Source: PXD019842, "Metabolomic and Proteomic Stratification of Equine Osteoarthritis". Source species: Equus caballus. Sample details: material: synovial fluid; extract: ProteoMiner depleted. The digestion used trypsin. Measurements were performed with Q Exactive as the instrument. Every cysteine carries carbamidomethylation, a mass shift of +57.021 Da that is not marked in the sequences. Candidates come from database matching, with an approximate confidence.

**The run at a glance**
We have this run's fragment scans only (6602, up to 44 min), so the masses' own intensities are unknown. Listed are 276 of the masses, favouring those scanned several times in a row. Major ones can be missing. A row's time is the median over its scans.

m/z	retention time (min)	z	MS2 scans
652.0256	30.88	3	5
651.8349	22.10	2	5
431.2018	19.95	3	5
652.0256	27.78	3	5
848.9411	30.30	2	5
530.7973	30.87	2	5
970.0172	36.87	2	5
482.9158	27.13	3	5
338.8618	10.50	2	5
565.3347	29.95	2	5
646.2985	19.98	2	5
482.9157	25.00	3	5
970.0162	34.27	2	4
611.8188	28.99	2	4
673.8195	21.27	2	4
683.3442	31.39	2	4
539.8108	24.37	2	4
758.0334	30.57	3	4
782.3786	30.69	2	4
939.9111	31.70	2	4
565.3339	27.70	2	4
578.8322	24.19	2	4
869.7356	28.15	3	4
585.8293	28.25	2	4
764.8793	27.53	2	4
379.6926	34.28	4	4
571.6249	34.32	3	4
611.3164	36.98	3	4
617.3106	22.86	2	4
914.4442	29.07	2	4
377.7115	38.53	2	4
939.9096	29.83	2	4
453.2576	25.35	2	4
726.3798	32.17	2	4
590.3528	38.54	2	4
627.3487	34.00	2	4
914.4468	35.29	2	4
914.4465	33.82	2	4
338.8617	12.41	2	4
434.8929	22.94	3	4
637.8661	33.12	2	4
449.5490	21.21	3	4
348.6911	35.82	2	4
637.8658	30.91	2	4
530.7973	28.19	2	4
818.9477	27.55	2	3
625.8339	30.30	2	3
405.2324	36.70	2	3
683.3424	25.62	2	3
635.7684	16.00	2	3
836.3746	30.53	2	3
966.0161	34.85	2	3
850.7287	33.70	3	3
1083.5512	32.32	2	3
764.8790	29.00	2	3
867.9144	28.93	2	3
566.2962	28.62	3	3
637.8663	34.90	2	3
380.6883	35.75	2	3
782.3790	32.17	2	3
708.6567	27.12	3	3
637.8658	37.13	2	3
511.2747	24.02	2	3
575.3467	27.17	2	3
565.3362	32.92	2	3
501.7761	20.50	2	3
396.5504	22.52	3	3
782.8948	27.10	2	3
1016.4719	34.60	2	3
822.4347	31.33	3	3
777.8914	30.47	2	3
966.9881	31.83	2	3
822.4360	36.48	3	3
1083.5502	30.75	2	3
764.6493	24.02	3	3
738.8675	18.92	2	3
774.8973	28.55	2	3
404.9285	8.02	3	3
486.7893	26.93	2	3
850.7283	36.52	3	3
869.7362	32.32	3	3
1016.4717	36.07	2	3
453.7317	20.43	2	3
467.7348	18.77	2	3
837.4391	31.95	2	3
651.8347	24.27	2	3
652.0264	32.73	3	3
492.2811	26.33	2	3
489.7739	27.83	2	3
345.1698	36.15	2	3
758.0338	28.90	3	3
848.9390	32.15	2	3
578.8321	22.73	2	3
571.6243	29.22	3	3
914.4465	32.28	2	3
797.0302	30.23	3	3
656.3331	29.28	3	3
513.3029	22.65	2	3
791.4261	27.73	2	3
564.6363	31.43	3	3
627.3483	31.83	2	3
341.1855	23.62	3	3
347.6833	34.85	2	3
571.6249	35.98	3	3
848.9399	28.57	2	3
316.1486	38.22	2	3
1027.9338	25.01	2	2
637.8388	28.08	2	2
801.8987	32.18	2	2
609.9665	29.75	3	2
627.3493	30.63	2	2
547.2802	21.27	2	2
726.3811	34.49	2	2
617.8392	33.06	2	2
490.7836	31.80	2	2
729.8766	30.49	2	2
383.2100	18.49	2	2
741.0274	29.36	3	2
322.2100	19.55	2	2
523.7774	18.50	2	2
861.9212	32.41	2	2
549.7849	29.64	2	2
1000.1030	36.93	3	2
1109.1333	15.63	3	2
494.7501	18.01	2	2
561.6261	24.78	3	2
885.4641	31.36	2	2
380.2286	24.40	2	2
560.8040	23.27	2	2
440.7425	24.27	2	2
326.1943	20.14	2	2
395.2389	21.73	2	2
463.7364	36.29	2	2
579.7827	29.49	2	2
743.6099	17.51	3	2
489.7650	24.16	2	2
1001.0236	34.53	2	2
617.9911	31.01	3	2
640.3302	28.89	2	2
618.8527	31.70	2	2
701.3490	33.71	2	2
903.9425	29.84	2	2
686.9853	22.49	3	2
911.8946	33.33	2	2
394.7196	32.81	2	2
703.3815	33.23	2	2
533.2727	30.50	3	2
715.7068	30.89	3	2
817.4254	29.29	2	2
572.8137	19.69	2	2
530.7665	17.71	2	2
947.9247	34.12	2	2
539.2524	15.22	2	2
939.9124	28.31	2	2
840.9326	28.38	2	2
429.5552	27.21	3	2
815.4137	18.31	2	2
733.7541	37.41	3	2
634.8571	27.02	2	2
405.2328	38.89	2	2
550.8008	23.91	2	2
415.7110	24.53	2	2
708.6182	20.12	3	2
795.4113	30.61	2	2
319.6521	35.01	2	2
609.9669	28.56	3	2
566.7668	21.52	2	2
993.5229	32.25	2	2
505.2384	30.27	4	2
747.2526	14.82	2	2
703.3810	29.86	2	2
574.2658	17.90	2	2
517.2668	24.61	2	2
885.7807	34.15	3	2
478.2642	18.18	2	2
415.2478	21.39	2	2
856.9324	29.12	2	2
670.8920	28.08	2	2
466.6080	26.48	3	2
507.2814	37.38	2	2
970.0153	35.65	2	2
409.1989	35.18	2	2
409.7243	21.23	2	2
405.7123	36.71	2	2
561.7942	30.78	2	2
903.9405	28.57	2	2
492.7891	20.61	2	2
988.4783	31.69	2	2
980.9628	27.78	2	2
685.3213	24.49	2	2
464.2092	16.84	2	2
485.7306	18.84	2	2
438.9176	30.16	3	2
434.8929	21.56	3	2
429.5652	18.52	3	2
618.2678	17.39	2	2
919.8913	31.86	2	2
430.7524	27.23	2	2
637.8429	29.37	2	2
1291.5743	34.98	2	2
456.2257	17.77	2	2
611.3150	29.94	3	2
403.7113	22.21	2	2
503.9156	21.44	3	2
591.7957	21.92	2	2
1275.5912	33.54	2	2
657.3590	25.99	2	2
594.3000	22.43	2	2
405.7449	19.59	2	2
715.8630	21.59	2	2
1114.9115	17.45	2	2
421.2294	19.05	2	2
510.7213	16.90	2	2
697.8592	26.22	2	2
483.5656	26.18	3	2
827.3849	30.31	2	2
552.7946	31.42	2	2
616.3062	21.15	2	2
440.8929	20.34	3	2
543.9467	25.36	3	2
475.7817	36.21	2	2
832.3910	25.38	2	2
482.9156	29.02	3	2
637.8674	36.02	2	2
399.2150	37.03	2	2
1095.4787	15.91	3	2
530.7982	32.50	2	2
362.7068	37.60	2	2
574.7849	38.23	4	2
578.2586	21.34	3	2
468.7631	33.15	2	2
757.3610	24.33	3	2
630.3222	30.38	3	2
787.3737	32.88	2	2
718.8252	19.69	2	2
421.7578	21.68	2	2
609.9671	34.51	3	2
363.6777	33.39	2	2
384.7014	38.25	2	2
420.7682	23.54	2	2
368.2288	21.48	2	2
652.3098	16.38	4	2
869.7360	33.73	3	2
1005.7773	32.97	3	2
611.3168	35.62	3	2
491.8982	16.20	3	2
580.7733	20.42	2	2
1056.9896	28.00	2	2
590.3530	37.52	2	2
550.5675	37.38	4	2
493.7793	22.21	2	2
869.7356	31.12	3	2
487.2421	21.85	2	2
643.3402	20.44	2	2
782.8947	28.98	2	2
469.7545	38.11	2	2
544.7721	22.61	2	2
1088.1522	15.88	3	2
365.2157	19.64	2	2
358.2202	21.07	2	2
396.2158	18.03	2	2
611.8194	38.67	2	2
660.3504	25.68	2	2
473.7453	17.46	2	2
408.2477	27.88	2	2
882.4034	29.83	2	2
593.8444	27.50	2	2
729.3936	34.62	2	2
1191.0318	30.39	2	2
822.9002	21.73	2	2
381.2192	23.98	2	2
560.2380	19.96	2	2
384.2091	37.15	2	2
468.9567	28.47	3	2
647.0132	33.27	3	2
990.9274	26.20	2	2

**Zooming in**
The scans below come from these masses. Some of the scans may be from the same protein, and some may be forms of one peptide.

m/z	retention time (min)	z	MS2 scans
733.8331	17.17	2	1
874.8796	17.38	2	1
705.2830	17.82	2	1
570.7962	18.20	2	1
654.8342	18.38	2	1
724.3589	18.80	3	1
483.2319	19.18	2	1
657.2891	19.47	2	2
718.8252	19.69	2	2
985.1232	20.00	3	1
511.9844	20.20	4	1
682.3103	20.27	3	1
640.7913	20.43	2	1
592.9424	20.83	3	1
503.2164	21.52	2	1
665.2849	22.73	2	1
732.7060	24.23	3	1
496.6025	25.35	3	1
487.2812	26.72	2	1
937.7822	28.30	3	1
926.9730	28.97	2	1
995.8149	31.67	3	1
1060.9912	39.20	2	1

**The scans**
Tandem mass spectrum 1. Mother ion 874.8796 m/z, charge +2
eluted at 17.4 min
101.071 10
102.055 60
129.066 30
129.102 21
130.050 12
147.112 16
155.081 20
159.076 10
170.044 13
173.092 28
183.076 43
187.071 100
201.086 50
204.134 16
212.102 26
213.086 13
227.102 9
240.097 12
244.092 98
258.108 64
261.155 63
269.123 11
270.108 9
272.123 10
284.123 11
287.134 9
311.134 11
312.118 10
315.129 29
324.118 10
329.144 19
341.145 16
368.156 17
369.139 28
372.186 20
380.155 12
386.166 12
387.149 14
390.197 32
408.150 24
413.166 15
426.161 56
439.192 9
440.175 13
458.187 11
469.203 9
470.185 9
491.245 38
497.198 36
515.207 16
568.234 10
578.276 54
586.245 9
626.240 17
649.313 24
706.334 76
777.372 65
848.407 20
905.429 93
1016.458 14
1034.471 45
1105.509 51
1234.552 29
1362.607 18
Putative peptide: EGEAEAQEGGSGQSRGLS, 70%; EGEAEQAEGGSGQSRGLS, 5%
The peaks leave doubt about the order of one residue pair.
From: Splicing factor 45 (RBM17, A0A9L0RNS3), if the peptide is right
Peak labels for the leading candidate:
| m/z | ion |
|---|---|
| 101.071 | immonium Q |
| 102.055 | a1 |
| 159.076 | a2 |
| 187.071 | b2 |
| 369.139 | b4-H2O |
| 387.149 | b4 |
| 848.407 | y9 |
| 905.429 | y10 |
| 1016.458 | y11-H2O |
| 1034.471 | y11 |
| 1362.607 | y14 |

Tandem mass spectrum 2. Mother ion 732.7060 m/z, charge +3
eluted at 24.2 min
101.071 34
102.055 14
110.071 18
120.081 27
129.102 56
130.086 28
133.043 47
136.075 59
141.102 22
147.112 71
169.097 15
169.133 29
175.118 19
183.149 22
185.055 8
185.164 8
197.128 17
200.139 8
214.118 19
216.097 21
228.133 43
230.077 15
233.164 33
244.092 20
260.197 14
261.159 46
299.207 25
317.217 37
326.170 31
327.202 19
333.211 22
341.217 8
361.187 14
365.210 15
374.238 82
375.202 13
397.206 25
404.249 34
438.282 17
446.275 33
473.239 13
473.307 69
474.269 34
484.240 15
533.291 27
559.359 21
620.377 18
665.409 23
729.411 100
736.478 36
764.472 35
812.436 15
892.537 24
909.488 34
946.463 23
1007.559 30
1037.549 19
Putative peptide: APLRVQVQDNEGCPVEASVK, 99%
From: Filamin A (FLNA, F7BH02)
Peak labels:
| m/z | ion |
|---|---|
| 101.071 | immonium Q |
| 102.055 | immonium E |
| 129.102 | y1-H2O |
| 130.086 | y1-NH3 |
| 133.043 | immonium C(cam) |
| 141.102 | a2 |
| 147.112 | y1 |
| 169.097 | b2 |
| 326.170 | internal PVE |
| 327.202 | internal VQV |
| 333.211 | y3 |
| 365.210 | y7++ |
| 397.206 | internal PVEA |
| 404.249 | y4 |
| 438.282 | b4 |
| 484.240 | internal PVEAS |
| 533.291 | y5 |
| 665.409 | b6 |
| 729.411 | y7 |
| 736.478 | a7 |
| 764.472 | b7 |
| 892.537 | b8 |
| 946.463 | y9 |
| 1007.559 | b9 |

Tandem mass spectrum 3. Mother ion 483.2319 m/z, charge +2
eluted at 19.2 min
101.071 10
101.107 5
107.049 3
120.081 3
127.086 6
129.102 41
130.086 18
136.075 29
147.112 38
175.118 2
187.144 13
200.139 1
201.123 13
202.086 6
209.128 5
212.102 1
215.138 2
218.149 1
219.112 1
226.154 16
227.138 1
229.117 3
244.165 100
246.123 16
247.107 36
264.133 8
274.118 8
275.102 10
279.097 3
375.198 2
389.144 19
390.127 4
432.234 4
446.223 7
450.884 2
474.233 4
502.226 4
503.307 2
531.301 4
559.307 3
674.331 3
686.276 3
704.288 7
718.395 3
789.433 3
Putative peptide: QYDISDPK, 95%
From: Methanethiol oxidase (SELENBP1, F7CI32)
Peak labels:
| m/z | ion |
|---|---|
| 101.071 | a1 |
| 101.107 | immonium K |
| 129.102 | y1-H2O |
| 130.086 | y1-NH3 |
| 136.075 | immonium Y |
| 147.112 | y1 |
| 201.123 | internal IS |
| 226.154 | y2-H2O |
| 227.138 | y2-NH3 |
| 229.117 | internal DI |
| 244.165 | y2 |
| 264.133 | a2 |
| 274.118 | b2-H2O |
| 275.102 | b2-NH3 |
| 279.097 | internal YD |
| 389.144 | b3-H2O |
| 390.127 | b3-NH3 |
| 446.223 | y4 |
| 502.226 | b4-H2O |
| 559.307 | y5 |
| 674.331 | y6 |
| 704.288 | b6-H2O |

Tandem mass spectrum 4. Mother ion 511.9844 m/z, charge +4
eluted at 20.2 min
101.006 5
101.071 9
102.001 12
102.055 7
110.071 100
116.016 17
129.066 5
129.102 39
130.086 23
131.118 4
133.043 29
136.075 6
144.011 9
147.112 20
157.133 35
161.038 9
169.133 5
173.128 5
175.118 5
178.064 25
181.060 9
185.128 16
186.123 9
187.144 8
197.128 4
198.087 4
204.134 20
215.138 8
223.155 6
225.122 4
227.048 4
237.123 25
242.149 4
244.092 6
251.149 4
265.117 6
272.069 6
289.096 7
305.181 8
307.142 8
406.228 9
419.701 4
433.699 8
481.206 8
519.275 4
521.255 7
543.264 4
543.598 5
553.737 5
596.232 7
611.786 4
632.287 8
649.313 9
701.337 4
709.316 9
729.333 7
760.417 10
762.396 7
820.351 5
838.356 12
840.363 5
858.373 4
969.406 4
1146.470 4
Putative peptide: CQEPCRDTVHIQDTTGK, 99%
From: Fibrinogen gamma chain (FGG, F6W2Y1)
Peak labels:
| m/z | ion |
|---|---|
| 101.071 | immonium Q |
| 102.055 | immonium E |
| 110.071 | immonium H |
| 129.102 | y1-H2O |
| 130.086 | y1-NH3 |
| 133.043 | a1 |
| 147.112 | y1 |
| 186.123 | y2-H2O |
| 204.134 | y2 |
| 272.069 | b2-NH3 |
| 289.096 | b2 |
| 305.181 | y3 |
| 406.228 | y4 |
| 521.255 | y5 |
| 543.264 | y14+++ |
| 543.598 | y14+++ M+1 |
| 632.287 | y6-NH3 |
| 649.313 | y6 |
| 729.333 | internal PCRDTV |
| 762.396 | y7 |
| 820.351 | b13++ |
| 1146.470 | b9 |

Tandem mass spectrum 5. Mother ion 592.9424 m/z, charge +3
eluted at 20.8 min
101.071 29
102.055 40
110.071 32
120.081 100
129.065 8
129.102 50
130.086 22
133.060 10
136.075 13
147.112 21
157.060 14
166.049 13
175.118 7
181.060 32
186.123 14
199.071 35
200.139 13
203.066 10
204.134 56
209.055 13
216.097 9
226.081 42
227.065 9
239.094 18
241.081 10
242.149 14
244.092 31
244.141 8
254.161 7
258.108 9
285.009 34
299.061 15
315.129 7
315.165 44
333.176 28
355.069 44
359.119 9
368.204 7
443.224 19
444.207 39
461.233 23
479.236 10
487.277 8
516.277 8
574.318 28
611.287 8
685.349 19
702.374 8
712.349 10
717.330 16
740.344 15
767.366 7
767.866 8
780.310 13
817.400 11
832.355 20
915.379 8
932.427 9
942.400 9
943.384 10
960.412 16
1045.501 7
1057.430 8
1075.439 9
Putative peptide: ENPRNFSDDQLQEGK, 99%
From: Transgelin (TAGLN2, F6QXN5)
Peak labels:
| m/z | ion |
|---|---|
| 101.071 | immonium Q |
| 102.055 | a1 |
| 120.081 | immonium F |
| 129.102 | y1-H2O |
| 130.086 | y1-NH3 |
| 147.112 | y1 |
| 186.123 | y2-H2O |
| 203.066 | internal SD |
| 204.134 | y2 |
| 216.097 | a2 |
| 226.081 | b2-H2O |
| 227.065 | b2-NH3 |
| 242.149 | internal QL |
| 244.092 | b2 |
| 254.161 | internal PR |
| 258.108 | internal QE |
| 315.129 | internal QEG |
| 315.165 | y3-H2O |
| 333.176 | y3 |
| 359.119 | internal DDQ |
| 368.204 | internal NPR |
| 443.224 | y4-H2O |
| 444.207 | y4-NH3 |
| 461.233 | y4 |
| 479.236 | b4-H2O |
| 574.318 | y5 |
| 611.287 | b5 |
| 685.349 | y6-NH3 |
| 702.374 | y6 |
| 717.330 | internal PRNFSD |
| 740.344 | b6-H2O |
| 767.366 | y13++ |
| 767.866 | y13++ M+1 |
| 817.400 | y7 |
| 932.427 | y8 |
| 942.400 | b8-H2O |
| 943.384 | b8-NH3 |
| 960.412 | b8 |
| 1057.430 | b9-H2O |
| 1075.439 | b9 |

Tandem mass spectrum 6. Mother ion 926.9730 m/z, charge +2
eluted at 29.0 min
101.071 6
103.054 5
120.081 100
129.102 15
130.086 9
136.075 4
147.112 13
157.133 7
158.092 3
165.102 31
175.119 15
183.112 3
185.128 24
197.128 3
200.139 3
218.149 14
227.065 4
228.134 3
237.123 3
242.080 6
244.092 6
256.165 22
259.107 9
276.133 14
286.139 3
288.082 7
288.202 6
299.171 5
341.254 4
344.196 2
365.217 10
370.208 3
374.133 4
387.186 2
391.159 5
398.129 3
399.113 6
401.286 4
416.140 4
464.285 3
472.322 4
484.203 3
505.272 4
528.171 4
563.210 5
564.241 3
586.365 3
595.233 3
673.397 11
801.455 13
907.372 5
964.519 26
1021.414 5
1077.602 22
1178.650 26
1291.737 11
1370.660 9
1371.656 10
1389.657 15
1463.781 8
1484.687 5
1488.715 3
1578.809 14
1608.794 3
Putative peptide: LAALNPESNTAGLDVFAK plus a sodium ion in place of a proton (+21.982 Da), site not determined, 40%
From: Chloride intracellular channel protein 1 (CLIC1, F6ZHQ5), if the peptide is right
Peak labels:
| m/z | ion |
|---|---|
| 120.081 | immonium F |
| 129.102 | y1-H2O |
| 130.086 | y1-NH3 |
| 147.112 | y1 |
| 157.133 | a2 |
| 185.128 | b2 |
| 200.139 | y2-H2O |
| 218.149 | y2 |
| 228.134 | internal LN |
| 256.165 | b3 |
| 286.139 | internal GLD |
| 299.171 | internal ALN |
| 365.217 | y3 |
| 370.208 | internal AALN |
| 464.285 | y4 |
| 1370.660 | y13 |
| 1371.656 | b14-H2O |
| 1389.657 | b14 |
| 1484.687 | y14 |
| 1488.715 | b15 |

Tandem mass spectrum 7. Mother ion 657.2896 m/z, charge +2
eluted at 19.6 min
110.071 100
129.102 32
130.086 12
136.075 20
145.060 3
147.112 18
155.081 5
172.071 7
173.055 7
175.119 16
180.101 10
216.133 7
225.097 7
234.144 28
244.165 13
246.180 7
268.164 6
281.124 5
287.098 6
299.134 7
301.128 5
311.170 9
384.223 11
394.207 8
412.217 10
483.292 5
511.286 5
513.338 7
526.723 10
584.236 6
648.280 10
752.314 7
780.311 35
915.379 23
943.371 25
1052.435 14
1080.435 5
Putative peptide: not identified

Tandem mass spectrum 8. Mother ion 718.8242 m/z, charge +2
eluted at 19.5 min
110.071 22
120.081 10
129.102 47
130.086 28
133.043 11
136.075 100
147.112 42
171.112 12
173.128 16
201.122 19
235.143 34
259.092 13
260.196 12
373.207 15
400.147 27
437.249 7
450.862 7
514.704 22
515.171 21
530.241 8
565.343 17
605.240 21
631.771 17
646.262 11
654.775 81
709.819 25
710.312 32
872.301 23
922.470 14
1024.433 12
Putative peptide: YVDDNQDRYVK and a sodium ion in place of a proton (+21.982 Da), position not fixed by the fragments, 90%
From: Cytosolic non-specific dipeptidase (CNDP2, F7B5P1)
Peak labels:
| m/z | ion |
|---|---|
| 129.102 | y1-H2O |
| 130.086 | y1-NH3 |
| 136.075 | immonium Y |
| 147.112 | y1 |
| 235.143 | a2 |
| 400.147 | b3 |
| 514.704 | b8++ |
| 515.171 | b4 |
| 565.343 | y4 |
| 709.819 | precursor-H2O++ |
| 710.312 | precursor-NH3++ |
| 872.301 | b7 |
| 922.470 | y7 |

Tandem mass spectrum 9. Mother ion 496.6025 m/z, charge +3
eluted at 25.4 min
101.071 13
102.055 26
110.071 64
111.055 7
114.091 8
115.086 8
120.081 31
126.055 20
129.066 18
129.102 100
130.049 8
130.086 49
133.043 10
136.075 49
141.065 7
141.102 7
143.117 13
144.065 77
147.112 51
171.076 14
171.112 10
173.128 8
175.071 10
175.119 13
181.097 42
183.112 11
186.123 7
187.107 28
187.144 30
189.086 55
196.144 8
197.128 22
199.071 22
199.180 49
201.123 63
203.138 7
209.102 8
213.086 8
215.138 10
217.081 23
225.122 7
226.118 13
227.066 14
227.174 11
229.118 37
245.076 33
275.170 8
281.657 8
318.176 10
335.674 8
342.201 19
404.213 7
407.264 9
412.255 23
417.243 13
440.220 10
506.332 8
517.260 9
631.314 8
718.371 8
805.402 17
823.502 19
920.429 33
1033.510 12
Putative peptide: ILDLIDSGKEEGAK, 99%
From: Retinaldehyde dehydrogenase 3 (ALDH1A3, A0A9L0SS01)
Peak labels:
| m/z | ion |
|---|---|
| 102.055 | immonium E |
| 129.102 | y1-H2O |
| 130.086 | y1-NH3 |
| 147.112 | y1 |
| 199.180 | a2 |
| 201.123 | y2-NH3 |
| 227.174 | b2 |
| 275.170 | y3 |
| 342.201 | b3 |
| 404.213 | y4 |
| 517.260 | y10++ |
| 631.314 | y12++ |
| 718.371 | y7 |
| 805.402 | y8 |
| 920.429 | y9 |
| 1033.510 | y10 |

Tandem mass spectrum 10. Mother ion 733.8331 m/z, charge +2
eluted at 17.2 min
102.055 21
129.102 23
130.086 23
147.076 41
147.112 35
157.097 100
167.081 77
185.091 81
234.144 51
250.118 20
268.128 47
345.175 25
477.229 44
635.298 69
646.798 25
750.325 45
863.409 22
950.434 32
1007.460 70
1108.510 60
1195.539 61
Putative peptide: SSPSTGSLDSANESK, 99%
From: Arf-GAP with coiled-coil, ANK repeat and PH domain-containing protein (ACAP2, A0A3Q2HJ26)
Peak labels:
| m/z | ion |
|---|---|
| 102.055 | immonium E |
| 129.102 | y1-H2O |
| 130.086 | y1-NH3 |
| 147.076 | a2 |
| 147.112 | y1 |
| 157.097 | internal SP-CO |
| 167.081 | internal SP-H2O |
| 185.091 | internal SP |
| 234.144 | y2 |
| 345.175 | y3-H2O |
| 477.229 | y4 |
| 635.298 | y6 |
| 646.798 | y13++ |
| 750.325 | y7 |
| 863.409 | y8 |
| 950.434 | y9 |
| 1007.460 | y10 |
| 1108.510 | y11 |
| 1195.539 | y12 |

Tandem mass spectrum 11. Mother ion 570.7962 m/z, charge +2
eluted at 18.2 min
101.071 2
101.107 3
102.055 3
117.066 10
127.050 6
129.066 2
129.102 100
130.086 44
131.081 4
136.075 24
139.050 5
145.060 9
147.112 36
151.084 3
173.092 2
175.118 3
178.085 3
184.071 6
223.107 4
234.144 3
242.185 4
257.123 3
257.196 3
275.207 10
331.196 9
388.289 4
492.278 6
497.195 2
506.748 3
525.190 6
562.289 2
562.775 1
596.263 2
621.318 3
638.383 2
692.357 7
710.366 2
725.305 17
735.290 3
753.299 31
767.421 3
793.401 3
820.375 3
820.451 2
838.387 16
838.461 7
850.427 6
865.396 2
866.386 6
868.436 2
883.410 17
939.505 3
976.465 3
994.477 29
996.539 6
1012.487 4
Putative peptide: GSGTAEVELKK with a sodium ion in place of a proton (+21.982 Da); the site is not settled, 90%
From: Pyruvate kinase (PKM, A0A3Q2I196)
Peak labels:
| m/z | ion |
|---|---|
| 101.107 | immonium K |
| 102.055 | immonium E |
| 117.066 | a2 |
| 127.050 | b2-H2O |
| 129.102 | y1-H2O |
| 130.086 | y1-NH3 |
| 145.060 | b2 |
| 147.112 | y1 |
| 173.092 | internal TA |
| 184.071 | b3-H2O |
| 242.185 | internal LK |
| 257.196 | y2-H2O |
| 275.207 | y2 |
| 388.289 | y3 |
| 492.278 | internal VE(na)LK |
| 638.383 | y5 |
| 725.305 | a8 |
| 735.290 | b8-H2O |
| 753.299 | b8 |
| 767.421 | y6 |
| 820.451 | y7-H2O |
| 838.387 | a9 |
| 838.461 | y7 |
| 866.386 | b9 |
| 939.505 | y8 |
| 976.465 | b10-H2O |
| 994.477 | b10 |
| 996.539 | y9 |

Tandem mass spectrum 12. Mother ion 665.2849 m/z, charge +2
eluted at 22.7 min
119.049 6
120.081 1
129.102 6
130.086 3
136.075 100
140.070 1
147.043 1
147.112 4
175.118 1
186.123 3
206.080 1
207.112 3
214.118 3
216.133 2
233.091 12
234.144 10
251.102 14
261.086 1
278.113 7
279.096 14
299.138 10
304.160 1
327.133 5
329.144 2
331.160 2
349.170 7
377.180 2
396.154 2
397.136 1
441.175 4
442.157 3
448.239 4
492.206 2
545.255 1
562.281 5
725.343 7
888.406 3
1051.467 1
Putative peptide: YDYYYNVDSK, 99%
From: IQ motif containing GTPase activating protein 2 (IQGAP2, F6V6L8)
Peak labels:
| m/z | ion |
|---|---|
| 129.102 | y1-H2O |
| 130.086 | y1-NH3 |
| 136.075 | immonium Y |
| 147.112 | y1 |
| 186.123 | internal NV-CO |
| 214.118 | internal NV |
| 216.133 | y2-H2O |
| 234.144 | y2 |
| 251.102 | a2 |
| 261.086 | b2-H2O |
| 278.113 | internal YN |
| 279.096 | b2 |
| 299.138 | internal YY-CO |
| 327.133 | internal YY |
| 329.144 | internal NVD |
| 331.160 | y3-H2O |
| 349.170 | y3 |
| 377.180 | internal YNV |
| 441.175 | internal YYN |
| 442.157 | b3 |
| 448.239 | y4 |
| 492.206 | internal YNVD |
| 545.255 | y5-NH3 |
| 562.281 | y5 |
| 725.343 | y6 |
| 888.406 | y7 |
| 1051.467 | y8 |

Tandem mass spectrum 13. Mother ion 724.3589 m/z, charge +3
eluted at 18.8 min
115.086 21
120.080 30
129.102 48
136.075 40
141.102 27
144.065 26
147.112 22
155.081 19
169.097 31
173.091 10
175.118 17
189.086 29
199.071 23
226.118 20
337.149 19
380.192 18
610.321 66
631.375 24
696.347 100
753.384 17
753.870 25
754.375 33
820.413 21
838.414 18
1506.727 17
Putative peptide: unidentified

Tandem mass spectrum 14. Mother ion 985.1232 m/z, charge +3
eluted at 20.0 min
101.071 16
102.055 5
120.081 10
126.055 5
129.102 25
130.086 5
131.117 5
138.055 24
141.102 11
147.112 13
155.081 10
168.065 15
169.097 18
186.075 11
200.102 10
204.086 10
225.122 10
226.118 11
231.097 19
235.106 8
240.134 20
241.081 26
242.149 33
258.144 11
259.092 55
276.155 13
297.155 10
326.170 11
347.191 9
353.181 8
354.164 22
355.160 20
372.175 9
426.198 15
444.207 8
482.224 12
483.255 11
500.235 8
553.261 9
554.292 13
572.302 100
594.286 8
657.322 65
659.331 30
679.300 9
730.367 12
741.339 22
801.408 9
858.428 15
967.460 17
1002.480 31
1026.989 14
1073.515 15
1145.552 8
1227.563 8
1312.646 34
Putative peptide: EELQAN(deam)GSAPAADKEEPAAAGSGAASPGAAEK, 90%
From: Myristoylated alanine-rich C-kinase substrate (MARCKS, A0A9L0R1A9)
Peak labels:
| m/z | ion |
|---|---|
| 101.071 | immonium Q |
| 102.055 | a1 |
| 129.102 | y1-H2O |
| 130.086 | y1-NH3 |
| 141.102 | internal AP-CO |
| 147.112 | y1 |
| 155.081 | internal PG |
| 169.097 | internal AP |
| 200.102 | internal QA |
| 226.118 | internal PGA |
| 231.097 | a2 |
| 240.134 | internal APA |
| 241.081 | b2-H2O |
| 242.149 | internal LQ |
| 258.144 | y2-H2O |
| 259.092 | b2 |
| 276.155 | y2 |
| 297.155 | internal PGAA |
| 347.191 | y3 |
| 354.164 | b3-H2O |
| 355.160 | internal PAAD |
| 372.175 | b3 |
| 426.198 | internal PGAAE |
| 444.207 | internal ADKE |
| 482.224 | b4-H2O |
| 483.255 | internal PAADK |
| 500.235 | b4 |
| 553.261 | b5-H2O |
| 554.292 | y6-H2O |
| 572.302 | y6 |
| 659.331 | y7 |
| 730.367 | y8 |
| 801.408 | y9 |
| 858.428 | y10 |
| 1002.480 | y12 |
| 1026.989 | y23++ |
| 1073.515 | y13 |
| 1227.563 | y28++ |
| 1312.646 | y16 |

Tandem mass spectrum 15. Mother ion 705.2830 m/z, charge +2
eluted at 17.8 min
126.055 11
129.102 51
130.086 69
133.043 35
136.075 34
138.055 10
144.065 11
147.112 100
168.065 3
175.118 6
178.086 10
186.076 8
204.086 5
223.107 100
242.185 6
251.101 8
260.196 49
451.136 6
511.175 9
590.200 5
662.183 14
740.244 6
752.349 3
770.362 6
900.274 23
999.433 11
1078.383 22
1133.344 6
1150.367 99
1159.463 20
Putative peptide: SYCNDQSTGDIK + a sodium ion in place of a proton (+21.982 Da) (site open), 40%
From: Hypoxanthine phosphoribosyltransferase (HPRT1, F6SZG4), if the peptide is right
Peak labels:
| m/z | ion |
|---|---|
| 129.102 | y1-H2O |
| 130.086 | y1-NH3 |
| 133.043 | immonium C(cam) |
| 136.075 | immonium Y |
| 147.112 | y1 |
| 223.107 | a2 |
| 242.185 | y2-H2O |
| 251.101 | b2 |
| 260.196 | y2 |
| 752.349 | y7-H2O |
| 770.362 | y7 |
| 999.433 | y9 |
| 1133.344 | b10-NH3 |
| 1150.367 | b10 |
| 1159.463 | y10 |

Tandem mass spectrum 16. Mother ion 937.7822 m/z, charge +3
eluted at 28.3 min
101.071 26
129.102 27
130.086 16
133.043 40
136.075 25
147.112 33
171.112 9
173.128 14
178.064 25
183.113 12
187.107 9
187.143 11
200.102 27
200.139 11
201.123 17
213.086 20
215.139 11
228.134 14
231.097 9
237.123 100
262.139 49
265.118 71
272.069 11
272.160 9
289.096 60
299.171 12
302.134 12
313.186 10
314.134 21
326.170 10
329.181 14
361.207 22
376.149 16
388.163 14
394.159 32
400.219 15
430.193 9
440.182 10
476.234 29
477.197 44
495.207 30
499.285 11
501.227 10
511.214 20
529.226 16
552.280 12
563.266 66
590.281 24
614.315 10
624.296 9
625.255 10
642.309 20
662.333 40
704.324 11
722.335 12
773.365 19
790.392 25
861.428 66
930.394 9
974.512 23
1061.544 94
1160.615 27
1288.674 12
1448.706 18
Putative peptide: TYETINPTDGSAICQVSLAQVSDVDK, 99%
From: 10-formyltetrahydrofolate dehydrogenase (ALDH1L1, H9H007)
Peak labels:
| m/z | ion |
|---|---|
| 101.071 | immonium Q |
| 129.102 | y1-H2O |
| 130.086 | y1-NH3 |
| 133.043 | immonium C(cam) |
| 136.075 | immonium Y |
| 147.112 | y1 |
| 173.128 | internal SL-CO |
| 183.113 | internal SL-H2O |
| 187.107 | internal VS |
| 187.143 | internal TI-CO |
| 200.102 | internal AQ |
| 200.139 | internal IN-CO |
| 201.123 | internal SL |
| 213.086 | internal ET-H2O |
| 215.139 | internal TI |
| 228.134 | internal IN |
| 231.097 | internal ET |
| 237.123 | a2 |
| 262.139 | y2 |
| 265.118 | b2 |
| 272.160 | internal SAI |
| 289.096 | internal CQ |
| 299.171 | internal AQV |
| 302.134 | internal VSD |
| 313.186 | internal LAQ |
| 314.134 | internal PTD |
| 329.181 | internal TIN |
| 361.207 | y3 |
| 376.149 | b3-H2O |
| 388.163 | internal CQV |
| 394.159 | b3 |
| 400.219 | internal SLAQ |
| 430.193 | internal QVSD |
| 476.234 | y4 |
| 477.197 | b4-H2O |
| 495.207 | b4 |
| 529.226 | internal PTDGSA |
| 563.266 | y5 |
| 590.281 | b5-H2O |
| 662.333 | y6 |
| 704.324 | b6-H2O |
| 722.335 | b6 |
| 773.365 | y7-NH3 |
| 790.392 | y7 |
| 861.428 | y8 |
| 974.512 | y9 |
| 1061.544 | y10 |
| 1160.615 | y11 |
| 1288.674 | y12 |
| 1448.706 | y13 |

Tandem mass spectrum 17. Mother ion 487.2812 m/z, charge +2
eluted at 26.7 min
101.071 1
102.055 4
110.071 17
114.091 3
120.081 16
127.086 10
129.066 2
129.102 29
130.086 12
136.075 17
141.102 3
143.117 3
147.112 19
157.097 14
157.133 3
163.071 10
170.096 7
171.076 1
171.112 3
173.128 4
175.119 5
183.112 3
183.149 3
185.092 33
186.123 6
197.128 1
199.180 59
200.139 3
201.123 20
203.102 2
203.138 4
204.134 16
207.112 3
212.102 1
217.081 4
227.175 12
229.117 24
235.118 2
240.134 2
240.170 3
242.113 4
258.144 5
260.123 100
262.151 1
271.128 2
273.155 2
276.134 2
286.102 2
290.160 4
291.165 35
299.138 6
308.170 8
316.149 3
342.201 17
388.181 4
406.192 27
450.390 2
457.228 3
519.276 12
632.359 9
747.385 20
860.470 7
Compared with scan 9, this peptide measures about 514.24 Da lighter. The peaks in common include scan 9's b2, b3 and y1. Shifted by that mass: that scan's y7 to 204.134 (y2 here), y8 to 291.165 (y3 here), y9 to 406.192 (y4 here), y10 to 519.276 (y5 here).
Putative peptide: ILDLIDSGK, 99%
From: Retinaldehyde dehydrogenase 3 (ALDH1A3, A0A9L0SS01)
Peak labels:
| m/z | ion |
|---|---|
| 129.102 | y1-H2O |
| 130.086 | y1-NH3 |
| 147.112 | y1 |
| 186.123 | y2-H2O |
| 199.180 | a2 |
| 204.134 | y2 |
| 227.175 | b2 |
| 273.155 | y3-H2O |
| 291.165 | y3 |
| 308.170 | y6-NH3++ |
| 316.149 | internal IDS |
| 342.201 | b3 |
| 388.181 | y4-H2O |
| 406.192 | y4 |
| 457.228 | internal DLID |
| 519.276 | y5 |
| 632.359 | y6 |
| 747.385 | y7 |
| 860.470 | y8 |

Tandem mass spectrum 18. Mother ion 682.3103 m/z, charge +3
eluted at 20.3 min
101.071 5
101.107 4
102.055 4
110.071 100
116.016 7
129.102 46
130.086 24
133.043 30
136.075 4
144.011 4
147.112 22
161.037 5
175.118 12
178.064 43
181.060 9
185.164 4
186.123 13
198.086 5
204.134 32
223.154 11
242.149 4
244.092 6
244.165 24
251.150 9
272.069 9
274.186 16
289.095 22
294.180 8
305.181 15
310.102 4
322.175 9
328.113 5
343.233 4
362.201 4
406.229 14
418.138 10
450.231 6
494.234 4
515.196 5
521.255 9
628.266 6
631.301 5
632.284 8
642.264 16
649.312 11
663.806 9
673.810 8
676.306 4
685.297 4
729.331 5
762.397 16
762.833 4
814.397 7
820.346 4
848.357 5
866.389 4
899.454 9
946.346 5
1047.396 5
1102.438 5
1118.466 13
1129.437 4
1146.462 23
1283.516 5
The same neutral mass as scan 4, in a different charge state and at about the same time. The peaks in common include that scan's b13++, y1, y2, y3, y4, y5, y6 and y7.
Putative peptide: CQEPCRDTVHIQDTTGK, 99%
From: Fibrinogen gamma chain (FGG, F6W2Y1)
Peak labels:
| m/z | ion |
|---|---|
| 101.071 | immonium Q |
| 101.107 | immonium K |
| 102.055 | immonium E |
| 110.071 | immonium H |
| 129.102 | y1-H2O |
| 130.086 | y1-NH3 |
| 133.043 | a1 |
| 147.112 | y1 |
| 186.123 | y2-H2O |
| 204.134 | y2 |
| 223.154 | internal HI-CO |
| 242.149 | internal IQ |
| 244.092 | internal QD |
| 251.150 | internal HI |
| 272.069 | b2-NH3 |
| 289.095 | b2 |
| 305.181 | y3 |
| 406.229 | y4 |
| 418.138 | b3 |
| 450.231 | y8++ |
| 494.234 | internal HIQD |
| 521.255 | y5 |
| 631.301 | y6-H2O |
| 632.284 | y6-NH3 |
| 642.264 | b10++ |
| 649.312 | y6 |
| 676.306 | precursor-H2O+++ |
| 729.331 | internal PCRDTV |
| 762.397 | y7 |
| 762.833 | b12++ |
| 814.397 | y14++ |
| 820.346 | b13++ |
| 899.454 | y8 |
| 946.346 | b7 |
| 1047.396 | b8 |
| 1118.466 | a9 |
| 1129.437 | b9-NH3 |
| 1146.462 | b9 |
| 1283.516 | b10 |

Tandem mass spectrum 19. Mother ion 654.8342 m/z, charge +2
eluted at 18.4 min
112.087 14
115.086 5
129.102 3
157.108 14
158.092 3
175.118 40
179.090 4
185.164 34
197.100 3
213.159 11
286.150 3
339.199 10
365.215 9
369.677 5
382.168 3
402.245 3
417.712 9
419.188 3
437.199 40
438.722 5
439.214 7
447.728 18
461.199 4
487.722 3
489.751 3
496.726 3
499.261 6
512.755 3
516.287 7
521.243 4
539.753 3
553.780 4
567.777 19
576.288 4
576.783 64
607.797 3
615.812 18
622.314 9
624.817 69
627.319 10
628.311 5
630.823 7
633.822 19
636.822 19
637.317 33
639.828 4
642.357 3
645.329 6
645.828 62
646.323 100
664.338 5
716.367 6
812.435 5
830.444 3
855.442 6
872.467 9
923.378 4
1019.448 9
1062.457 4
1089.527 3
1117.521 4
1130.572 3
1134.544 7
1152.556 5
Putative peptide: VISDARENVQR and a sodium ion in place of a proton (+21.982 Da), position not fixed by the fragments, 90%
From: a variant or close relative of Serum amyloid A protein (SAA1, P19857)
Peak labels:
| m/z | ion |
|---|---|
| 112.087 | immonium R-NH3 |
| 157.108 | y1-H2O |
| 158.092 | y1-NH3 |
| 175.118 | y1 |
| 185.164 | a2 |
| 213.159 | b2 |
| 286.150 | y2-NH3 |
| 402.245 | y3 |
| 419.188 | b4-H2O |
| 437.199 | b4 |
| 496.726 | y8-NH3++ |
| 499.261 | y4-NH3 |
| 516.287 | y4 |
| 539.753 | y9-H2O++ |
| 567.777 | b10++ |
| 627.319 | y5-H2O |
| 645.329 | y5 |
| 645.828 | precursor-H2O++ |
| 646.323 | precursor-NH3++ |
| 664.338 | b6 |
| 855.442 | y7-NH3 |
| 872.467 | y7 |
| 1117.521 | b10-NH3 |
| 1134.544 | b10 |

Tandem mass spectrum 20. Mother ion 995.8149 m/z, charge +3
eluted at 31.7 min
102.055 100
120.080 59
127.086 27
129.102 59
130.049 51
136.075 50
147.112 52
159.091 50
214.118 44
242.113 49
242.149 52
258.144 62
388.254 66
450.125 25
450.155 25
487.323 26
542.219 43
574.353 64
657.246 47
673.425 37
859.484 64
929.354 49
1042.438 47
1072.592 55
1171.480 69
Putative peptide: (ac)-SEPGSGGGEDGSAGLEVSAVQNVADVSVLQK, 90%
From: Cytoplasmic dynein 1 heavy chain 1 (DYNC1H1, A0A9L0TRH1)
Peak labels:
| m/z | ion |
|---|---|
| 102.055 | a1 |
| 129.102 | y1-H2O |
| 130.049 | b1 |
| 147.112 | y1 |
| 214.118 | internal NV |
| 242.113 | internal PGS |
| 242.149 | internal LQ |
| 258.144 | y2-NH3 |
| 388.254 | y3 |
| 487.323 | y4 |
| 574.353 | y5 |
| 673.425 | y6 |
| 859.484 | y8 |
| 1072.592 | y10 |

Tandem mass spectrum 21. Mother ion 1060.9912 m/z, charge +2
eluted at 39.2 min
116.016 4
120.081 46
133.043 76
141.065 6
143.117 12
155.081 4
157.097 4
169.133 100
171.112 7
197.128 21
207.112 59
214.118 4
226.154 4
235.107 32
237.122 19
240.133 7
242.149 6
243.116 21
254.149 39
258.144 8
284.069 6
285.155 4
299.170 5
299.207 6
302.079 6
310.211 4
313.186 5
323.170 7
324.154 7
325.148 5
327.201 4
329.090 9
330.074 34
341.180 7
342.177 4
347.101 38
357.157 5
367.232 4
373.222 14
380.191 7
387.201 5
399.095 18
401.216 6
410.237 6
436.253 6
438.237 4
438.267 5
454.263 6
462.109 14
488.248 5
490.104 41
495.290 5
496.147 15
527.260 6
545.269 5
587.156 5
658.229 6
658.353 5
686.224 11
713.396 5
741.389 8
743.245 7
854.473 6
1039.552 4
Putative peptide: unassigned

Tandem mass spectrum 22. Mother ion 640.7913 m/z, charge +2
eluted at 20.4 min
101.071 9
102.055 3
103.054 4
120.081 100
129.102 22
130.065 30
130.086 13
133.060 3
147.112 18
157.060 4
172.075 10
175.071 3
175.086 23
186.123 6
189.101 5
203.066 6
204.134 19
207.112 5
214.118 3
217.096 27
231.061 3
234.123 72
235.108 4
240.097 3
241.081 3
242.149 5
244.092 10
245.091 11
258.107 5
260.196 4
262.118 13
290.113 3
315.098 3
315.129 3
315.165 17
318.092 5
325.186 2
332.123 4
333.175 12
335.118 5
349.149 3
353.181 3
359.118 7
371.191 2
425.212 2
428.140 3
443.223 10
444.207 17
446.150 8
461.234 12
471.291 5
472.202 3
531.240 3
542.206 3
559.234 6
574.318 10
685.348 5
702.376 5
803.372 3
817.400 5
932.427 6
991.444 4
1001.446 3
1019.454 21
Relative to scan 5, the neutral mass is about 496.24 Da lighter. Shared peaks include that scan's y1, y2, y3, y4, y5, y6, y7 and y8.
Putative peptide: NFSDDQLQEGK, 99%
From: Transgelin (TAGLN2, F6QXN5)
Peak labels:
| m/z | ion |
|---|---|
| 101.071 | immonium Q |
| 102.055 | immonium E |
| 120.081 | immonium F |
| 129.102 | y1-H2O |
| 130.086 | y1-NH3 |
| 147.112 | y1 |
| 175.071 | internal SD-CO |
| 186.123 | y2-H2O |
| 203.066 | internal SD |
| 204.134 | y2 |
| 207.112 | internal FS-CO |
| 217.096 | internal FS-H2O |
| 231.061 | internal DD |
| 234.123 | a2 |
| 235.108 | internal FS |
| 240.097 | internal QE-H2O |
| 242.149 | internal QL |
| 244.092 | internal DQ |
| 245.091 | b2-NH3 |
| 258.107 | internal QE |
| 262.118 | b2 |
| 315.129 | internal QEG |
| 315.165 | y3-H2O |
| 318.092 | internal SDD |
| 332.123 | b3-NH3 |
| 333.175 | y3 |
| 349.149 | b3 |
| 353.181 | internal LQE-H2O |
| 359.118 | internal DDQ |
| 371.191 | internal LQE |
| 443.223 | y4-H2O |
| 444.207 | y4-NH3 |
| 446.150 | internal SDDQ |
| 461.234 | y4 |
| 472.202 | internal DDQL |
| 574.318 | y5 |
| 685.348 | y6-NH3 |
| 702.376 | y6 |
| 817.400 | y7 |
| 932.427 | y8 |
| 1001.446 | y9-H2O |
| 1019.454 | y9 |

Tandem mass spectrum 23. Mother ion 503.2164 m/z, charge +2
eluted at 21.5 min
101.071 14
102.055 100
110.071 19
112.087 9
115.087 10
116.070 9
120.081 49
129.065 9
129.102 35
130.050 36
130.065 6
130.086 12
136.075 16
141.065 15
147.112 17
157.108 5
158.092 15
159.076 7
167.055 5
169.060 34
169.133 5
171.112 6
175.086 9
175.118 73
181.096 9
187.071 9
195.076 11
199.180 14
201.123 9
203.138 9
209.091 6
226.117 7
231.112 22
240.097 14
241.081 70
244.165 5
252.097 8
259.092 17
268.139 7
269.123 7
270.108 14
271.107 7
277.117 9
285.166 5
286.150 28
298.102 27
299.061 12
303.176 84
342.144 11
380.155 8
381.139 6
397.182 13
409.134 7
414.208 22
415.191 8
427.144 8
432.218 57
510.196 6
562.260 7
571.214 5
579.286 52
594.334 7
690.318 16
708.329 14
Putative peptide: (pyro)-QGEEFEQR, 99%
From: Adenylate kinase isoenzyme 1 (AK1, A0A3Q2IFY3)
Peak labels:
| m/z | ion |
|---|---|
| 101.071 | immonium Q |
| 102.055 | immonium E |
| 112.087 | immonium R-NH3 |
| 120.081 | immonium F |
| 141.065 | a2 |
| 157.108 | y1-H2O |
| 158.092 | y1-NH3 |
| 159.076 | internal GE-CO |
| 169.060 | b2 |
| 175.118 | y1 |
| 187.071 | internal GE |
| 241.081 | internal EE-H2O |
| 259.092 | internal EE |
| 270.108 | a3 |
| 277.117 | internal EF |
| 285.166 | y2-H2O |
| 286.150 | y2-NH3 |
| 298.102 | b3 |
| 303.176 | y2 |
| 409.134 | b4-H2O |
| 414.208 | y3-H2O |
| 415.191 | y3-NH3 |
| 427.144 | b4 |
| 432.218 | y3 |
| 562.260 | y4-NH3 |
| 579.286 | y4 |
| 690.318 | y5-H2O |
| 708.329 | y5 |

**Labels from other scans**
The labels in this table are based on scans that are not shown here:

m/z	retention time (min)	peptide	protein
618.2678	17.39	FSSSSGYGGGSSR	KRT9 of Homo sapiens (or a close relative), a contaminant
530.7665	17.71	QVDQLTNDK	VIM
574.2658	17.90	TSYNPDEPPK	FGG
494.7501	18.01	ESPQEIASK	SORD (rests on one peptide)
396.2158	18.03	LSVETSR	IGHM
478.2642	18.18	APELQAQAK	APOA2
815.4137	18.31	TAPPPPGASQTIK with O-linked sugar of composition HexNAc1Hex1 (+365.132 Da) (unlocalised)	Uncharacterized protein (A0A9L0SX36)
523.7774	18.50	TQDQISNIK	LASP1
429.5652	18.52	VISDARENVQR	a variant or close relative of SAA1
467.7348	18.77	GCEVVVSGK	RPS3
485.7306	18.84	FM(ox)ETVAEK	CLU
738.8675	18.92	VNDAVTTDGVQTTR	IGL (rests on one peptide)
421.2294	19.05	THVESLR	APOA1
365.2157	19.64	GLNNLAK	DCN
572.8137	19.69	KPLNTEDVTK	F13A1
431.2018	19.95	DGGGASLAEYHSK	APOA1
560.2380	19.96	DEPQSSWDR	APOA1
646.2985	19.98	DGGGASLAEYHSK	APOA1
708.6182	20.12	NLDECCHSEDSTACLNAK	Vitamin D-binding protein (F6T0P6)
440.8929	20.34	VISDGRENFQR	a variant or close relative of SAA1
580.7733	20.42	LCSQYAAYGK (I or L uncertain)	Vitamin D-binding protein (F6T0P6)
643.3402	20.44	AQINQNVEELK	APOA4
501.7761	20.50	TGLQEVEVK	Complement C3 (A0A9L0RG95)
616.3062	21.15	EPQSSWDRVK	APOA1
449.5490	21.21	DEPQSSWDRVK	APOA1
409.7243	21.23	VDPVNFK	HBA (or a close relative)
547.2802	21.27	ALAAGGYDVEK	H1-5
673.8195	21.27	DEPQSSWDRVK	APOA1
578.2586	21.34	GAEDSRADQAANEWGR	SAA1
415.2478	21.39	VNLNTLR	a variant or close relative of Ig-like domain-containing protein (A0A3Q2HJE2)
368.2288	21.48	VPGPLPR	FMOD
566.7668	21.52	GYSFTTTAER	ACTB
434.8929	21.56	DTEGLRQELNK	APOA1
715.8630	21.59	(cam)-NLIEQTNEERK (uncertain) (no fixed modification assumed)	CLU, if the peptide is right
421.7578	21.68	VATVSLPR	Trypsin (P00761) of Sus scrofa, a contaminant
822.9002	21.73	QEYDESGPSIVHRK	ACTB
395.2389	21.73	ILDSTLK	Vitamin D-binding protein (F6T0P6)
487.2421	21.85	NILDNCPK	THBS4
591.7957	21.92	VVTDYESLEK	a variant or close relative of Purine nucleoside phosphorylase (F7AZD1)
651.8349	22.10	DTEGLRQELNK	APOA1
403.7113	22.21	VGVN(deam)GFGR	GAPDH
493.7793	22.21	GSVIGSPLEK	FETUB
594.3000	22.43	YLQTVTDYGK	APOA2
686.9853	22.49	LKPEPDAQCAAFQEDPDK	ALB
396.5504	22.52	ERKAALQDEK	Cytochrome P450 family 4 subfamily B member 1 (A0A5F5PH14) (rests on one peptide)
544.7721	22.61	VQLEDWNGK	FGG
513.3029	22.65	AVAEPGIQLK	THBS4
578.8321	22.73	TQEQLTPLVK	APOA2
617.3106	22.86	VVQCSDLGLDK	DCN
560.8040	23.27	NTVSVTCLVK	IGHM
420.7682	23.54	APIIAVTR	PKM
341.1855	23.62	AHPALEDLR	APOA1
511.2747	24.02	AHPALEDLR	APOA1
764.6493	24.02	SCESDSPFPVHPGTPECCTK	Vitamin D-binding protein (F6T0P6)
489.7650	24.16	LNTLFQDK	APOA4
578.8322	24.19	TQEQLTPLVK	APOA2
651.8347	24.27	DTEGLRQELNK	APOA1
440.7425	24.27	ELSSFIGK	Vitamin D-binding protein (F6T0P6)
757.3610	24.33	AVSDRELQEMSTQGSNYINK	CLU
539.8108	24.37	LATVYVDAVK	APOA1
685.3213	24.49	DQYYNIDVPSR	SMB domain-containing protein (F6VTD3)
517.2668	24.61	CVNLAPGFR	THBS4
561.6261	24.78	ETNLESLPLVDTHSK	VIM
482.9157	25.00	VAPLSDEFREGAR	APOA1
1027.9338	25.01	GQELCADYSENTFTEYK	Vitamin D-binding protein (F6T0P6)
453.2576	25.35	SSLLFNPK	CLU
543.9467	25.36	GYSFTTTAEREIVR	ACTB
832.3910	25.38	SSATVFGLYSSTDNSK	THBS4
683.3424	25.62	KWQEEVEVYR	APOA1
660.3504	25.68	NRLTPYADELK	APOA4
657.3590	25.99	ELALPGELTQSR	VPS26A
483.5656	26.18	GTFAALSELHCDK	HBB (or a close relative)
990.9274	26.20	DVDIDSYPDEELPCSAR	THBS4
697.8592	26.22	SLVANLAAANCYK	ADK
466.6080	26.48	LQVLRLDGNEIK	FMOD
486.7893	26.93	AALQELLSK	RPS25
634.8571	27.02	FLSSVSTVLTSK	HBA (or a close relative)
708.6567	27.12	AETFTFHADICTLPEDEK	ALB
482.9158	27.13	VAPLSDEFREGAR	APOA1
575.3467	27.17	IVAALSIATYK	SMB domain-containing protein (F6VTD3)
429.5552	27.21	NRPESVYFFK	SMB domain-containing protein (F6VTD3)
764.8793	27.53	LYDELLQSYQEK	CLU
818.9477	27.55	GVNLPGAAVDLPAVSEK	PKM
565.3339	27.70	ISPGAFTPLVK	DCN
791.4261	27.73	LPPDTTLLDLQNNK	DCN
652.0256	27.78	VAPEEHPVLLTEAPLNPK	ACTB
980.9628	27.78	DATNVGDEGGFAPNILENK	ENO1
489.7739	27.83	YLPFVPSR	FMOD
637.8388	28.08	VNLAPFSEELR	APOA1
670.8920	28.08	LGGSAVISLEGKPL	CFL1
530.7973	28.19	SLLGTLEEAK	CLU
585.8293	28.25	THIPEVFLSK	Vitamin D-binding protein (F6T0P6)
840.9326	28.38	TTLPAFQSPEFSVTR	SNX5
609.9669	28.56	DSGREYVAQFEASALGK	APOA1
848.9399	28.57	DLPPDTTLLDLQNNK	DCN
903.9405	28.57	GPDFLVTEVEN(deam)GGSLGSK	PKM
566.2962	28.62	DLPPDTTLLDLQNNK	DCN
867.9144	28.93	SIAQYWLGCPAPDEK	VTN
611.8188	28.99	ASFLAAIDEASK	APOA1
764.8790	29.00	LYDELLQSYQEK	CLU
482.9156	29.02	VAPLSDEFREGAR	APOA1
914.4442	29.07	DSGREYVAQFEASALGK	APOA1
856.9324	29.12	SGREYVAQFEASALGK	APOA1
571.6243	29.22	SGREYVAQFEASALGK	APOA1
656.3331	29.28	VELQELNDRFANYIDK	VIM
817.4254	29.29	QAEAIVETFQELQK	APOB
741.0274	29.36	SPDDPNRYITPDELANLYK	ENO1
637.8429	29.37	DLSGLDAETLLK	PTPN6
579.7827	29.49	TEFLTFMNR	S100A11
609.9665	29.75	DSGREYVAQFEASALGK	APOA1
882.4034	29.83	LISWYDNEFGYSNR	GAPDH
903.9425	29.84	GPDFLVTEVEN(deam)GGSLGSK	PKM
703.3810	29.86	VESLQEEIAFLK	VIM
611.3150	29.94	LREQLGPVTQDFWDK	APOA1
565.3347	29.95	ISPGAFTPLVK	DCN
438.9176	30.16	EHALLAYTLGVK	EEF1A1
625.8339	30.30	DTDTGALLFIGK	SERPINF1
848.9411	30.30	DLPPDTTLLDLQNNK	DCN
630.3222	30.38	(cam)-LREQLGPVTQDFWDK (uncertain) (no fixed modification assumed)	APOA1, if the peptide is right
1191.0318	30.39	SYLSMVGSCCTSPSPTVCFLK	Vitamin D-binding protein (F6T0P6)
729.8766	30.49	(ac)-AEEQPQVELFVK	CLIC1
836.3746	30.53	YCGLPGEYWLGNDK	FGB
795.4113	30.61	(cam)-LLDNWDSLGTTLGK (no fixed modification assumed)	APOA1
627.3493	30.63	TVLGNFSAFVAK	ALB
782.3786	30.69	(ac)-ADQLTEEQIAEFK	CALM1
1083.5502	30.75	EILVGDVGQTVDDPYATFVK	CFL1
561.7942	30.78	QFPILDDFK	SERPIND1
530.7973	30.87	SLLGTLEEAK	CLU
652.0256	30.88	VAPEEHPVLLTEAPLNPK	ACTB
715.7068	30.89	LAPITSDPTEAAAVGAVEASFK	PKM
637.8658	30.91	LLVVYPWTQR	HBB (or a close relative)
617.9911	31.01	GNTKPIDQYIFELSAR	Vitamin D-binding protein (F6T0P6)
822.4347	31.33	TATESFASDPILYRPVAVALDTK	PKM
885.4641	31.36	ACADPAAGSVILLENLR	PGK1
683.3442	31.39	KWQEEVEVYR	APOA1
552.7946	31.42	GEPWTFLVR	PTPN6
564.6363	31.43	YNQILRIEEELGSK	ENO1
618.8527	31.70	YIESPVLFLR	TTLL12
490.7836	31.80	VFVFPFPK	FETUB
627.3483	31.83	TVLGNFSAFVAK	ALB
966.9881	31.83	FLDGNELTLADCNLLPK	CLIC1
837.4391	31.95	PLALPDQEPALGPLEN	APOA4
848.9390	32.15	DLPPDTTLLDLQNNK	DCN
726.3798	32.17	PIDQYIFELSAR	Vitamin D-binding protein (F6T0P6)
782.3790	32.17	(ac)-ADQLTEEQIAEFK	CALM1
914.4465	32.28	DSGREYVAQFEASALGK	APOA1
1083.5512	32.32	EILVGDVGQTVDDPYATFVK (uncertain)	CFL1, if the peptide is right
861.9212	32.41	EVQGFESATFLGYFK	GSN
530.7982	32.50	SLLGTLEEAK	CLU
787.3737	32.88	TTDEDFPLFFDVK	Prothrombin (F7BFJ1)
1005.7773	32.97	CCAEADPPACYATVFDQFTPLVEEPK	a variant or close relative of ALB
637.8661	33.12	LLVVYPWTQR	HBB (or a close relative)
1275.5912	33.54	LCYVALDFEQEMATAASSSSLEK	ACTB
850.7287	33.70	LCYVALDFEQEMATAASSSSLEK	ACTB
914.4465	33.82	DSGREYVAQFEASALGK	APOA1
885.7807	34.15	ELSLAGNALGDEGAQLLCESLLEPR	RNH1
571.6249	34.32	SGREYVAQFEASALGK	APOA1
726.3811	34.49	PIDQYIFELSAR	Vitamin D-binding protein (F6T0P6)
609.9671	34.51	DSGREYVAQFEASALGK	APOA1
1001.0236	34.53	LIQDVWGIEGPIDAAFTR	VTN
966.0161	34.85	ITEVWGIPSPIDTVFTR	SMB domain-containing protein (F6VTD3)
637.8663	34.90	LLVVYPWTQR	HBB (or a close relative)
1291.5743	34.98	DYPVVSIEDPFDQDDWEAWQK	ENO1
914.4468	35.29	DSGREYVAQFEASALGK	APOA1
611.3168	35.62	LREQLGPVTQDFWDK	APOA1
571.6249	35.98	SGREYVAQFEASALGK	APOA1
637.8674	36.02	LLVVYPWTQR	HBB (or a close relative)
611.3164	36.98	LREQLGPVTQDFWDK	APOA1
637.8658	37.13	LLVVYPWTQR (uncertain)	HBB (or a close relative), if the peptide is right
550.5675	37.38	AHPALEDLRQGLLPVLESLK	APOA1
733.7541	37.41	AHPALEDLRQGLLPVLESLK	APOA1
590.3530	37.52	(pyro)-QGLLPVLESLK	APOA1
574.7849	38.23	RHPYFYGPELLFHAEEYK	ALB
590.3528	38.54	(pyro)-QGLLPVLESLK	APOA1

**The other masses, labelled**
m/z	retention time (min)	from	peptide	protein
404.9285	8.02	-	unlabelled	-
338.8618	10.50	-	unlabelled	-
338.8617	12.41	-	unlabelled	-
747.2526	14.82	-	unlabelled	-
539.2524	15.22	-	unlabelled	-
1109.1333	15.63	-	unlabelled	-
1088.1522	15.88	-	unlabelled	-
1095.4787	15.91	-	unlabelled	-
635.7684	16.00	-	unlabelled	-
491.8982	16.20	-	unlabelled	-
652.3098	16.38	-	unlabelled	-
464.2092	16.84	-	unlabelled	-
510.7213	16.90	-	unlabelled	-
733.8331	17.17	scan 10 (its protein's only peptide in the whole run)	SSPSTGSLDSANESK	ACAP2 (rests on one peptide)
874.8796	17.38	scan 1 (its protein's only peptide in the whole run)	EGEAEAQEGGSGQSRGLS (uncertain)	RBM17, if the peptide is right (rests on one peptide)
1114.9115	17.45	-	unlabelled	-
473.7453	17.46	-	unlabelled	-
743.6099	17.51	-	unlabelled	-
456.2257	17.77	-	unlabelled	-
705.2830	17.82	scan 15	SYCNDQSTGDIK with a sodium ion in place of a proton (+21.982 Da); the site is not settled (only a guess)	HPRT1, if the peptide is right
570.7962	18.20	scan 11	GSGTAEVELKK, carrying a sodium ion in place of a proton (+21.982 Da) at an undetermined site	PKM
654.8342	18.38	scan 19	VISDARENVQR plus a sodium ion in place of a proton (+21.982 Da), site not determined	a variant or close relative of SAA1
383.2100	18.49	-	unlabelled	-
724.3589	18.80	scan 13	unlabelled	-
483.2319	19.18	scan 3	QYDISDPK	SELENBP1
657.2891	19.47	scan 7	unlabelled	-
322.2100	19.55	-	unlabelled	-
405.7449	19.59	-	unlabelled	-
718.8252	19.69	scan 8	YVDDNQDRYVK plus a sodium ion in place of a proton (+21.982 Da), site not determined	CNDP2
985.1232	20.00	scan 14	EELQAN(deam)GSAPAADKEEPAAAGSGAASPGAAEK	MARCKS
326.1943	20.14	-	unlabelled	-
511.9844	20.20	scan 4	CQEPCRDTVHIQDTTGK	FGG
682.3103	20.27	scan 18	CQEPCRDTVHIQDTTGK	FGG
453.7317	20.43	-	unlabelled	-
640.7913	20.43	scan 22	NFSDDQLQEGK	TAGLN2
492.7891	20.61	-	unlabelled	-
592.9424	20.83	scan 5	ENPRNFSDDQLQEGK	TAGLN2
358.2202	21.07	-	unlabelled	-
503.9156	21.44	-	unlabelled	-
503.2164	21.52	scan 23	(pyro)-QGEEFEQR	AK1
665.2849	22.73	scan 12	YDYYYNVDSK	IQGAP2
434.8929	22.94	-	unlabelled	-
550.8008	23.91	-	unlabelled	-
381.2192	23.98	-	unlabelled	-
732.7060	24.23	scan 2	APLRVQVQDNEGCPVEASVK	FLNA
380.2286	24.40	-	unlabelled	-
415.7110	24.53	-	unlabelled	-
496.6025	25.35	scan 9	ILDLIDSGKEEGAK	ALDH1A3
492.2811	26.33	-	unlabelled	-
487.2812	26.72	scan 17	ILDLIDSGK	ALDH1A3
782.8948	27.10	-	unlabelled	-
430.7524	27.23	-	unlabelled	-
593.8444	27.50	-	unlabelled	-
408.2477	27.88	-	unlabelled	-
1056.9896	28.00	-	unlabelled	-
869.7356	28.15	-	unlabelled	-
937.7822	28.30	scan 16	TYETINPTDGSAICQVSLAQVSDVDK	ALDH1L1
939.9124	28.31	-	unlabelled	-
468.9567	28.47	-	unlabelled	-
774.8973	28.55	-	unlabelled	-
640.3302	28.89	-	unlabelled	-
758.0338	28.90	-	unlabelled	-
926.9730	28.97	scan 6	LAALNPESNTAGLDVFAK, carrying a sodium ion in place of a proton (+21.982 Da) at an undetermined site (only a guess)	CLIC1, if the peptide is right
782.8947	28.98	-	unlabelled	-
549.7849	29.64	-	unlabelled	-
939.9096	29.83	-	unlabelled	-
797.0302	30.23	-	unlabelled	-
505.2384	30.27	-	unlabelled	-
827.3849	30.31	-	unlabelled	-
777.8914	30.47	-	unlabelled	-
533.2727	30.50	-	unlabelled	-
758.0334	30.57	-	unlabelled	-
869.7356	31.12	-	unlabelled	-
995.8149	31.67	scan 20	(ac)-SEPGSGGGEDGSAGLEVSAVQNVADVSVLQK	DYNC1H1
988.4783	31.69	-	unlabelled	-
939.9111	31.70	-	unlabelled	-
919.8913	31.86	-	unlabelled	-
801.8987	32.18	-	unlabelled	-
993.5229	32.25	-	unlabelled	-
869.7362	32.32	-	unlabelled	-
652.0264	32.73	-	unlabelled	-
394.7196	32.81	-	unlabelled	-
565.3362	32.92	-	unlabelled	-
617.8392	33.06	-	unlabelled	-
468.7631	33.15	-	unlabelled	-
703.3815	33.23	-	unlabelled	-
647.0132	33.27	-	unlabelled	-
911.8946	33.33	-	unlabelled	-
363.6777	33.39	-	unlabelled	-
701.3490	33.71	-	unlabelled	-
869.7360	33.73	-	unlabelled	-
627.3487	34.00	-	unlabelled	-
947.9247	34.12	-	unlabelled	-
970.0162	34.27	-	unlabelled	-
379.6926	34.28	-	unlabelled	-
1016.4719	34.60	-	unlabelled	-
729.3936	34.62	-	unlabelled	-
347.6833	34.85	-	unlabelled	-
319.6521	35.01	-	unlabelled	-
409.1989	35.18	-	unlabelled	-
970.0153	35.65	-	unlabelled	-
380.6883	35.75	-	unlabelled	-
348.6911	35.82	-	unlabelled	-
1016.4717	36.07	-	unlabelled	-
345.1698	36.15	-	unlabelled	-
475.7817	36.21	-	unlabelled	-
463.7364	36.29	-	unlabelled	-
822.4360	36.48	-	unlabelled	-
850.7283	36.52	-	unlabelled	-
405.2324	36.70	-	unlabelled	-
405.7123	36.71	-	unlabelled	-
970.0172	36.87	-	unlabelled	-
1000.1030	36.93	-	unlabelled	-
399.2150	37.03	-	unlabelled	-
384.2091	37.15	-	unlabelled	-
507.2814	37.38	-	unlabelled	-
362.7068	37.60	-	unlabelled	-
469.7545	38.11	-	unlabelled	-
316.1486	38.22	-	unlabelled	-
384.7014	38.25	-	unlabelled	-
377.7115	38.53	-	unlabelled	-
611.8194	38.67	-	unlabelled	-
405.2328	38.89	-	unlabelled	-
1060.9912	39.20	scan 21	unlabelled	-

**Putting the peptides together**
- Scans 5 and 22: 2 peptides of Transgelin (TAGLN2, F6QXN5). These scans cover residues 177-191 of its 219 residues.
- Scans 9 and 17: 2 peptides of Retinaldehyde dehydrogenase 3 (ALDH1A3, A0A9L0SS01). These scans cover residues 438-451 of its 585 residues.